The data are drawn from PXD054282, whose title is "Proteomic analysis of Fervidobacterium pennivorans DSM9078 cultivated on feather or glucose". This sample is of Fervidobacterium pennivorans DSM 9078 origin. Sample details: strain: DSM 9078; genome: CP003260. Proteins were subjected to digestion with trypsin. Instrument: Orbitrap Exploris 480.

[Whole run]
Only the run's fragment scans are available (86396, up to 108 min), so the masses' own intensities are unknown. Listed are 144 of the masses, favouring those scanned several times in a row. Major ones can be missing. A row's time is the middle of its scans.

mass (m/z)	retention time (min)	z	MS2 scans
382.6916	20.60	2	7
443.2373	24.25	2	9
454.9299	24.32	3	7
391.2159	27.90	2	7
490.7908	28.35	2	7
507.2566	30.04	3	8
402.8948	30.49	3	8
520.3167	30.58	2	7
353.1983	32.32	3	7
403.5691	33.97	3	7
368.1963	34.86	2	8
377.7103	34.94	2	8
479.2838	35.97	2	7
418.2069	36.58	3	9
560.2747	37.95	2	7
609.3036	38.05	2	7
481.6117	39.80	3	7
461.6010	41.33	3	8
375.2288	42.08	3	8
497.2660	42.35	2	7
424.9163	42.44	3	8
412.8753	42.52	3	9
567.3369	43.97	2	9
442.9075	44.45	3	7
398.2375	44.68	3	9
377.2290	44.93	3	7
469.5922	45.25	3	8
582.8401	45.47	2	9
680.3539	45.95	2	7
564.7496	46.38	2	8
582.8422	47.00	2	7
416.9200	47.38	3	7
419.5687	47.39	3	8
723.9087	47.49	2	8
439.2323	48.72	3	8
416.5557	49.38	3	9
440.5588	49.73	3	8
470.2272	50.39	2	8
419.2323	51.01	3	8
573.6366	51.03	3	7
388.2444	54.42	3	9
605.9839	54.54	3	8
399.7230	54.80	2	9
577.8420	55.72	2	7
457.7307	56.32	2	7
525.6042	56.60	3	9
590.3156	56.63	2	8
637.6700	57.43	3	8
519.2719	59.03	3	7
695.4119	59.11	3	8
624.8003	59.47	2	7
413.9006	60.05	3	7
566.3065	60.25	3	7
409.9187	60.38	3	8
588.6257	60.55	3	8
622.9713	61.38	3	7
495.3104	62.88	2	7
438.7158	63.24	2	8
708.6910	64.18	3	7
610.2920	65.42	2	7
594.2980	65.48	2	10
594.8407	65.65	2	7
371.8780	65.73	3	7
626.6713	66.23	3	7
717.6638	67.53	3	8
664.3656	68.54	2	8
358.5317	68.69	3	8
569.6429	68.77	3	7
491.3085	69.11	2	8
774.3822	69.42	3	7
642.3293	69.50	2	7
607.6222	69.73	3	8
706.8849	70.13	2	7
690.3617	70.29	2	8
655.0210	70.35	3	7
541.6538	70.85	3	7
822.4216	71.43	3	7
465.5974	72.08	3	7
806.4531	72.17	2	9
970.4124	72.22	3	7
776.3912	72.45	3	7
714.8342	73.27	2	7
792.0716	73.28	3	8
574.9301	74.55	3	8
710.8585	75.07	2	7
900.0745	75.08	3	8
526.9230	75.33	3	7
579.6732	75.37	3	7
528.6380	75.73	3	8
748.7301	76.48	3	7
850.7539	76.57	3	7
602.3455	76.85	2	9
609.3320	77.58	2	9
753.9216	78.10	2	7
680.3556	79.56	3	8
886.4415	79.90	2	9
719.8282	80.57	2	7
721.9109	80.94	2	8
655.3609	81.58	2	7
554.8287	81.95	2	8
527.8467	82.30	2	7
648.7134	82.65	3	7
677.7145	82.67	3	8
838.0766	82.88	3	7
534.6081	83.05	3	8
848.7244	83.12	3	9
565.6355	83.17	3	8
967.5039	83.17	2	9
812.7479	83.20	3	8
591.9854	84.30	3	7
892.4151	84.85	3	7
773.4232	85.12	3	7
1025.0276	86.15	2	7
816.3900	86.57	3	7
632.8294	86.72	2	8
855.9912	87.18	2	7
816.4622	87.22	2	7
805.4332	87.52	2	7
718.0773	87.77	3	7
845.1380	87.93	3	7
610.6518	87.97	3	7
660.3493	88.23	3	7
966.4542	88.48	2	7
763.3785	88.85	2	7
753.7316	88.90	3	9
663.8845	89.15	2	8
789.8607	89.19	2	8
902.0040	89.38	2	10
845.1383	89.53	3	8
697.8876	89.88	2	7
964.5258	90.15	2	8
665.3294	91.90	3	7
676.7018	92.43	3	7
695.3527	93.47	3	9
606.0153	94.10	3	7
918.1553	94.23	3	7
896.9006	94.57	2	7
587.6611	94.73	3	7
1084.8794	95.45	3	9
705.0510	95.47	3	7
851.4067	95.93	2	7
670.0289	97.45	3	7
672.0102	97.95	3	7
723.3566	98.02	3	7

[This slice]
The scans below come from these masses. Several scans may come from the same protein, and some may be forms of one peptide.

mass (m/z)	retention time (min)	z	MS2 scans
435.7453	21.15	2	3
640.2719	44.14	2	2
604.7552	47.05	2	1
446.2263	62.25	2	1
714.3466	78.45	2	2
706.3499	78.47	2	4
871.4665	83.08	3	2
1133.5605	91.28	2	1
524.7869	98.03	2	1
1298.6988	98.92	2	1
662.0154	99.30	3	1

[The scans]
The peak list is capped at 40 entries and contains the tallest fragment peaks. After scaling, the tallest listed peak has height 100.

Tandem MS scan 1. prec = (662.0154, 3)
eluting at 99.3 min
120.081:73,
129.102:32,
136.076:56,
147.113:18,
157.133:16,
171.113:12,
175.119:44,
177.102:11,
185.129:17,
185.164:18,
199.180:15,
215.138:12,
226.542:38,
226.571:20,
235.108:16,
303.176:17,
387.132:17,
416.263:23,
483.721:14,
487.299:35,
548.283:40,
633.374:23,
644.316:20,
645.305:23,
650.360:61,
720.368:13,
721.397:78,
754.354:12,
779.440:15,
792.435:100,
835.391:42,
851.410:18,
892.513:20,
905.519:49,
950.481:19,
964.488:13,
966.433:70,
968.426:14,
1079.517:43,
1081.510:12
Fragment ions: 136.076 -> immonium Y, 157.133 -> int IA-CO, 171.113 -> int IG, 175.119 -> y1, 185.129 -> int IA, 235.108 -> int AY, 303.176 -> y3, 416.263 -> y4, 483.721 -> b9²⁺, 487.299 -> y5, 650.360 -> y6, 721.397 -> y7, 792.435 -> y8, 835.391 -> b8, 905.519 -> y9, 966.433 -> b9, 1079.517 -> b10
Rank 1: DPHSVLEGMIIAAYAIGAR
Probability correct: 0.99

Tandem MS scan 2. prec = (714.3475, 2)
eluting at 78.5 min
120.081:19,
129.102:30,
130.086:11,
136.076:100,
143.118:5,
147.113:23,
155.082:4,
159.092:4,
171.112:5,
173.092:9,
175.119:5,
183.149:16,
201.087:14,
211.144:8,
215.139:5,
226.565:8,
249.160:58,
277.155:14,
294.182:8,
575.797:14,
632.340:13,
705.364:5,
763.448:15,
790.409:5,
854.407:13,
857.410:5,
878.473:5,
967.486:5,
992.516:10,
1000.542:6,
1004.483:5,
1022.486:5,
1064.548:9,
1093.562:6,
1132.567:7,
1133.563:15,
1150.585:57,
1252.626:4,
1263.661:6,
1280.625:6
Fragment ions: 120.081 -> immonium F, 129.102 -> y1-H2O, 130.086 -> y1-NH3, 136.076 -> immonium Y, 147.113 -> y1, 173.092 -> a2, 201.087 -> b2, 790.409 -> y7-CH4SO, 854.407 -> y7, 967.486 -> y8, 1000.542 -> y9-CH4SO, 1064.548 -> y9
Rank 1: AEYPIAVEM(+15.99)FNK
Probability correct: 0.90

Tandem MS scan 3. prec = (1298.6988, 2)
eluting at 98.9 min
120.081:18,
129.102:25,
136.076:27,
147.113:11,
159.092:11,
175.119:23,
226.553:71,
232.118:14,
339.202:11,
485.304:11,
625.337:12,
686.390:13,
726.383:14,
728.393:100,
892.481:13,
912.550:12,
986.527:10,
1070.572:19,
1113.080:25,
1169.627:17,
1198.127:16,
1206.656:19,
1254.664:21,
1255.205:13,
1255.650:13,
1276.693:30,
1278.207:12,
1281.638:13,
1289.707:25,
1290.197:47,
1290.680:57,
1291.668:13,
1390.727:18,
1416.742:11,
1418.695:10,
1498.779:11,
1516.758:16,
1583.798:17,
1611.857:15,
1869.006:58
Fragment ions: 136.076 -> immonium Y, 175.119 -> y1, 728.393 -> b6, 1070.572 -> y20²⁺, 1206.656 -> y12, 1289.707 -> parent-H2O²⁺, 1290.197 -> parent-NH3²⁺, 1390.727 -> b12, 1869.006 -> y18
Rank 1: TLLERDPHSVLEGMIIAAYAIGAR
Probability correct: 0.60
Alternative assignments: something else, 0.40

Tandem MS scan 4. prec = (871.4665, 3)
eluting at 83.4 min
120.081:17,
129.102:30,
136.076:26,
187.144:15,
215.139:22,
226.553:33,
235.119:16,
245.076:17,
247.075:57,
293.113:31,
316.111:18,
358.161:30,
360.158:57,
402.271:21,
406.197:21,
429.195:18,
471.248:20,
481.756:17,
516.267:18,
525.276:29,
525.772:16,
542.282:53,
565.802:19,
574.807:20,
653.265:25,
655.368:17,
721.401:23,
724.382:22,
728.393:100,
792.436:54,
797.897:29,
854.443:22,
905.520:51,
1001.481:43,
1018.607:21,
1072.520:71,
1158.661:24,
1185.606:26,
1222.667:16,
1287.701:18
Against scan 1, the neutral mass is about 628.35 Da heavier. Shared peaks include that scan's y7, y8 and y9. Shifted by that mass, divided by the ion's charge: that scan's b9²⁺ to 797.897 (b14²⁺ here).
Fragment ions: 136.076 -> immonium Y, 187.144 -> a2, 215.139 -> b2, 235.119 -> int PH, 481.756 -> b8²⁺, 516.267 -> b9-H2O²⁺, 525.276 -> b9²⁺, 565.802 -> b10-H2O²⁺, 574.807 -> b10²⁺, 721.401 -> y7, 724.382 -> b13²⁺, 728.393 -> b6, 792.436 -> y8, 797.897 -> b14²⁺, 854.443 -> b15²⁺, 905.520 -> y9, 1018.607 -> y10, 1158.661 -> y12-CH4SO, 1222.667 -> y12, 1287.701 -> y13-CH4SO
Rank 1: TLLERDPHSVLEGM(+15.99)IIAAYAIGAR
Probability correct: 0.90

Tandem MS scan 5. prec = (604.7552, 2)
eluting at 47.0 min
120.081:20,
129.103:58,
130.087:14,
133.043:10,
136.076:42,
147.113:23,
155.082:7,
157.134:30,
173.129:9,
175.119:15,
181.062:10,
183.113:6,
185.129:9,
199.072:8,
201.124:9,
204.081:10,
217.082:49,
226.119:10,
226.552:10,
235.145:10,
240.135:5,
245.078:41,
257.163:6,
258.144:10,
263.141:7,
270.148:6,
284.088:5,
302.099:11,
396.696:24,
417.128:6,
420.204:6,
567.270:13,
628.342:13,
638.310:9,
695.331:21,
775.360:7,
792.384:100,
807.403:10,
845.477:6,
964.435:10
Fragment ions: 120.081 -> immonium F, 155.082 -> int PG, 175.119 -> y1, 217.082 -> a2, 226.119 -> int PGA, 245.078 -> b2, 284.088 -> b3-H2O, 302.099 -> b3, 396.696 -> y7²⁺, 417.128 -> b4, 420.204 -> y3, 567.270 -> y4, 638.310 -> y5, 695.331 -> y6, 775.360 -> y7-NH3, 792.384 -> y7, 964.435 -> y9
Rank 1: DEGDPGAFMNR
Probability correct: 0.99

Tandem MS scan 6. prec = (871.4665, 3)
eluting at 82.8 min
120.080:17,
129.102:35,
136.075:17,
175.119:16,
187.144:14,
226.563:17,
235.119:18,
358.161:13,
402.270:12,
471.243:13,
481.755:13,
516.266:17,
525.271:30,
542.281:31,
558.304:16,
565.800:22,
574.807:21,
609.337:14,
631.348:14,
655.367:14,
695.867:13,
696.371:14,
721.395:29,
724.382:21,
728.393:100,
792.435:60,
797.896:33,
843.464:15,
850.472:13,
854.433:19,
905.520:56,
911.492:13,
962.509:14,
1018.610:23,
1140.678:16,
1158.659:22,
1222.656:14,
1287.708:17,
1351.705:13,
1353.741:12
Same precursor as scan 4. Shared peaks include scan 4's b13²⁺, b14²⁺, b15²⁺, y7, y8, y9, y10 and y12.
Fragment ions: 136.075 -> immonium Y, 175.119 -> y1, 187.144 -> a2, 235.119 -> int PH, 481.755 -> b8²⁺, 516.266 -> b9-H2O²⁺, 525.271 -> b9²⁺, 565.800 -> b10-H2O²⁺, 574.807 -> b10²⁺, 631.348 -> b11²⁺, 695.867 -> b12²⁺, 696.371 -> b12²⁺ isotope, 721.395 -> y7, 724.382 -> b13²⁺, 728.393 -> b6, 792.435 -> y8, 797.896 -> b14²⁺, 854.433 -> b15²⁺, 905.520 -> y9, 962.509 -> b8, 1018.610 -> y10, 1158.659 -> y12-CH4SO, 1222.656 -> y12, 1287.708 -> y13-CH4SO, 1351.705 -> y13
Rank 1: TLLERDPHSVLEGM(+15.99)IIAAYAIGAR
Probability correct: 0.99

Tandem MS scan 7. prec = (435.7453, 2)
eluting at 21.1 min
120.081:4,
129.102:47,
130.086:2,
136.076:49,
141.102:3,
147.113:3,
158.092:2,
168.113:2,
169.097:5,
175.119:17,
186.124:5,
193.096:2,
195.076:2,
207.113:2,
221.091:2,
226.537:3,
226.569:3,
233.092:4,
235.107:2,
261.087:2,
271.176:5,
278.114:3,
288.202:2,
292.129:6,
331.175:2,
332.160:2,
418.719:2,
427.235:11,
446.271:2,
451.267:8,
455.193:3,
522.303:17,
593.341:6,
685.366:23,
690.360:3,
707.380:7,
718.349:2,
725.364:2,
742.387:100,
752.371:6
Fragment ions: 136.076 -> immonium Y, 158.092 -> y1-NH3, 168.113 -> b2-H2O, 169.097 -> b2-NH3, 175.119 -> y1, 186.124 -> b2, 193.096 -> int GY-CO, 207.113 -> int YA-CO, 221.091 -> int GY, 235.107 -> int YA, 271.176 -> y2-NH3, 288.202 -> y2, 292.129 -> int GYA, 331.175 -> b3-H2O, 332.160 -> b3-NH3, 427.235 -> parent-NH3²⁺, 451.267 -> y3, 455.193 -> int GYAY, 522.303 -> y4, 685.366 -> y5, 725.364 -> y6-NH3, 742.387 -> y6
Rank 1: KGYAYIR
Probability correct: 0.99

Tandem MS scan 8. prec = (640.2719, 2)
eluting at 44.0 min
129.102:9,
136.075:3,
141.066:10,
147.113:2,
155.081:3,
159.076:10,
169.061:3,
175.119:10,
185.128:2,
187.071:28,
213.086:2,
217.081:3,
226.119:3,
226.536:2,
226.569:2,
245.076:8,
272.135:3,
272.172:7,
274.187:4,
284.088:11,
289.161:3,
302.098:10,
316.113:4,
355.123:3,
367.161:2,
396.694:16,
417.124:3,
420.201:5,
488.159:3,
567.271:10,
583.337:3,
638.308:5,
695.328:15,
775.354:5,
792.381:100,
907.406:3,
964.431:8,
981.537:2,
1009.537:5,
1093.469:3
Against scan 5, the neutral mass is about 71.03 Da heavier. The peaks in common include scan 5's y1, y3, y4, y5, y6, y7, y7²⁺ and y9. Shifted by that mass: scan 5's b2 to 316.113 (b3 here), b4 to 488.159 (b5 here).
Fragment ions: 155.081 -> int PG, 159.076 -> a2, 169.061 -> b2-H2O, 175.119 -> y1, 187.071 -> b2, 213.086 -> int DP, 217.081 -> int DE-CO, 226.119 -> int PGA, 245.076 -> int DE, 272.135 -> y2-NH3, 284.088 -> int DEG-H2O, 289.161 -> y2, 302.098 -> int DEG, 316.113 -> b3, 355.123 -> b4-H2O, 396.694 -> y7²⁺, 417.124 -> int DEGD, 420.201 -> y3, 488.159 -> b5, 567.271 -> y4, 638.308 -> y5, 695.328 -> y6, 775.354 -> y7-NH3, 792.381 -> y7, 907.406 -> y8, 964.431 -> y9, 1093.469 -> y10
Rank 1: ADEGDPGAFMNR
Probability correct: 0.99

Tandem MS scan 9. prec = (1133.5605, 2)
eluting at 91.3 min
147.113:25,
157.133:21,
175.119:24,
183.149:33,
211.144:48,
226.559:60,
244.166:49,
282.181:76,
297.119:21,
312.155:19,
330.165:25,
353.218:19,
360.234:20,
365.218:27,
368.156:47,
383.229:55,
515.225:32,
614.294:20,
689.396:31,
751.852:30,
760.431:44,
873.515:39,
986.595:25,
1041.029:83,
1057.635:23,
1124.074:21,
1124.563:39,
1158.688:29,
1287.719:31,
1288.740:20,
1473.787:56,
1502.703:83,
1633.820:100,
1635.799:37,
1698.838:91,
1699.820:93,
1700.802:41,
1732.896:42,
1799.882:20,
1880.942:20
Fragment ions: 175.119 -> y1, 297.119 -> b4-H2O, 312.155 -> int SIE-H2O, 330.165 -> int SIE, 360.234 -> y3, 368.156 -> b5-H2O, 515.225 -> b6-H2O, 614.294 -> b7-H2O, 689.396 -> y6, 760.431 -> y7, 873.515 -> y8, 986.595 -> y9, 1057.635 -> y10, 1124.074 -> parent-H2O²⁺, 1124.563 -> parent-NH3²⁺, 1158.688 -> y11, 1287.719 -> y12, 1473.787 -> y14, 1633.820 -> y15, 1732.896 -> y16
Rank 1: EGAGAFVC(+57.02)GEETALLASIEGKR picked at isotope +1
Probability correct: 0.99

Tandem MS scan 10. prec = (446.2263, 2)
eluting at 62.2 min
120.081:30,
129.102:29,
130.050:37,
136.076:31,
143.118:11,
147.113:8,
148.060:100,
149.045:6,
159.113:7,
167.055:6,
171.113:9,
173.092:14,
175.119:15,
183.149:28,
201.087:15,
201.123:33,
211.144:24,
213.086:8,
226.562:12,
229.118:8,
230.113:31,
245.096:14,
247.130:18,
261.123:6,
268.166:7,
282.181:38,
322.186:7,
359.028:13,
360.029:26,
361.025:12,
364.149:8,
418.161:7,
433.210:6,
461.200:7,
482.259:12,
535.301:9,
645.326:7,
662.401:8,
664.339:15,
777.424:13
Fragment ions: 130.050 -> y1-H2O, 136.076 -> immonium Y, 148.060 -> y1, 173.092 -> a2, 201.087 -> b2, 229.118 -> y2-H2O, 247.130 -> y2, 282.181 -> int PIA, 364.149 -> b3, 433.210 -> a4, 461.200 -> b4, 645.326 -> b6
Rank 1: AEYPIAVE
Probability correct: 0.98

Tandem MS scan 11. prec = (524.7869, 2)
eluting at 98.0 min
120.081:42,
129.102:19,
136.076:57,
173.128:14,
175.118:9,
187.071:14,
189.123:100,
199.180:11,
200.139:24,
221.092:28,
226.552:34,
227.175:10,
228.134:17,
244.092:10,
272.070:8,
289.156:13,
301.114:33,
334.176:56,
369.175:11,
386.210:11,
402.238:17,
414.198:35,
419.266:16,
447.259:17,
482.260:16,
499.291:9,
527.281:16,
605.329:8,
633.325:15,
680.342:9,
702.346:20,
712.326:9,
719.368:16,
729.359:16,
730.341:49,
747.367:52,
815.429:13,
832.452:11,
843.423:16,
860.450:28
Fragment ions: 136.076 -> immonium Y, 187.071 -> int GE, 189.123 -> y2, 199.180 -> int LL-CO, 200.139 -> int NI-CO, 221.092 -> b2, 227.175 -> int LL, 228.134 -> int NI, 244.092 -> int EN, 301.114 -> int GEN, 334.176 -> b3, 414.198 -> int LGEN, 419.266 -> a4, 447.259 -> b4, 527.281 -> y5-H2O, 605.329 -> a6, 633.325 -> b6, 719.368 -> a7, 729.359 -> b7-H2O, 730.341 -> b7-NH3, 747.367 -> b7, 832.452 -> a8, 843.423 -> b8-NH3, 860.450 -> b8
Rank 1: YGLLGENILG
Probability correct: 0.99

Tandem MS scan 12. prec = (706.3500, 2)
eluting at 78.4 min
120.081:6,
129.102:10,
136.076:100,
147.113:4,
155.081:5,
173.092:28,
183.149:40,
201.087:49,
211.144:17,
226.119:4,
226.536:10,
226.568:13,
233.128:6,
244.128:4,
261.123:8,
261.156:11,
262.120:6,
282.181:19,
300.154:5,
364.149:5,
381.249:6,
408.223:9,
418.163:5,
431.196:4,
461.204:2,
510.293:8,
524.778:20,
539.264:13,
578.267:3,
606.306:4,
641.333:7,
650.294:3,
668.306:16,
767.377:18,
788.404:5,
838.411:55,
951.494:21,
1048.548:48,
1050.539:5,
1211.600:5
Compared with scan 2, this peptide measures about 15.99 Da lighter. Recurring here: that scan's b2 and y1. Moved by the same mass: that scan's y7 to 838.411, y8 to 951.494, y9 to 1048.548.
Fragment ions: 120.081 -> immonium F, 129.102 -> y1-H2O, 136.076 -> immonium Y, 147.113 -> y1, 173.092 -> a2, 183.149 -> int PI-CO, 201.087 -> b2, 211.144 -> int PI, 233.128 -> int YP-CO, 244.128 -> y2-NH3, 261.123 -> int YP, 261.156 -> y2, 262.120 -> int FN, 282.181 -> int PIA, 300.154 -> int AVE, 364.149 -> b3, 381.249 -> int PIAV, 408.223 -> y3, 431.196 -> int AVEM, 461.204 -> b4, 510.293 -> int PIAVE, 524.778 -> y9²⁺, 539.264 -> y4, 606.306 -> y10²⁺, 641.333 -> int PIAVEM, 650.294 -> y5-H2O, 668.306 -> y5, 767.377 -> y6, 838.411 -> y7, 951.494 -> y8, 1048.548 -> y9, 1211.600 -> y10
Rank 1: AEYPIAVEMFNK
Probability correct: 0.99

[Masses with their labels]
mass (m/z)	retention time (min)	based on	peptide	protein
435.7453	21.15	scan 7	KGYAYIR	NADH:ubiquinone oxidoreductase, NADH-binding (51 kD) subunit (H9UBT2)
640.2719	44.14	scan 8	ADEGDPGAFMNR	NADH:ubiquinone oxidoreductase, NADH-binding (51 kD) subunit (H9UBT2)
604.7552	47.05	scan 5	DEGDPGAFMNR	NADH:ubiquinone oxidoreductase, NADH-binding (51 kD) subunit (H9UBT2)
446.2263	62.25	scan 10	AEYPIAVE	NADH:ubiquinone oxidoreductase, NADH-binding (51 kD) subunit (H9UBT2)
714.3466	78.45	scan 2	AEYPIAVEM(+15.99)FNK	NADH:ubiquinone oxidoreductase, NADH-binding (51 kD) subunit (H9UBT2)
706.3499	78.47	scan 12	AEYPIAVEMFNK	NADH:ubiquinone oxidoreductase, NADH-binding (51 kD) subunit (H9UBT2)
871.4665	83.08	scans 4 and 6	TLLERDPHSVLEGM(+15.99)IIAAYAIGAR	NADH:ubiquinone oxidoreductase, NADH-binding (51 kD) subunit (H9UBT2)
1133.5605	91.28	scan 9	EGAGAFVC(+57.02)GEETALLASIEGKR picked at isotope +1	NADH:ubiquinone oxidoreductase, NADH-binding (51 kD) subunit (H9UBT2)
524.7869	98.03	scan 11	YGLLGENILG	NADH:ubiquinone oxidoreductase, NADH-binding (51 kD) subunit (H9UBT2)
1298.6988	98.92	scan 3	TLLERDPHSVLEGMIIAAYAIGAR (uncertain)	NADH:ubiquinone oxidoreductase, NADH-binding (51 kD) subunit (H9UBT2), if the peptide is right
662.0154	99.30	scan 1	DPHSVLEGMIIAAYAIGAR	NADH:ubiquinone oxidoreductase, NADH-binding (51 kD) subunit (H9UBT2)

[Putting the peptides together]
- Scans 1, 2, 4, 5, 6, 7, 8, 9, 10, 11 and 12: 9 peptides of NADH:ubiquinone oxidoreductase, NADH-binding (51 kD) subunit (Ferpe_0861, H9UBT2). These scans cover residues 232-286, 294-303 and 314-335 of its 634 residues. Scan 3 may belong here too.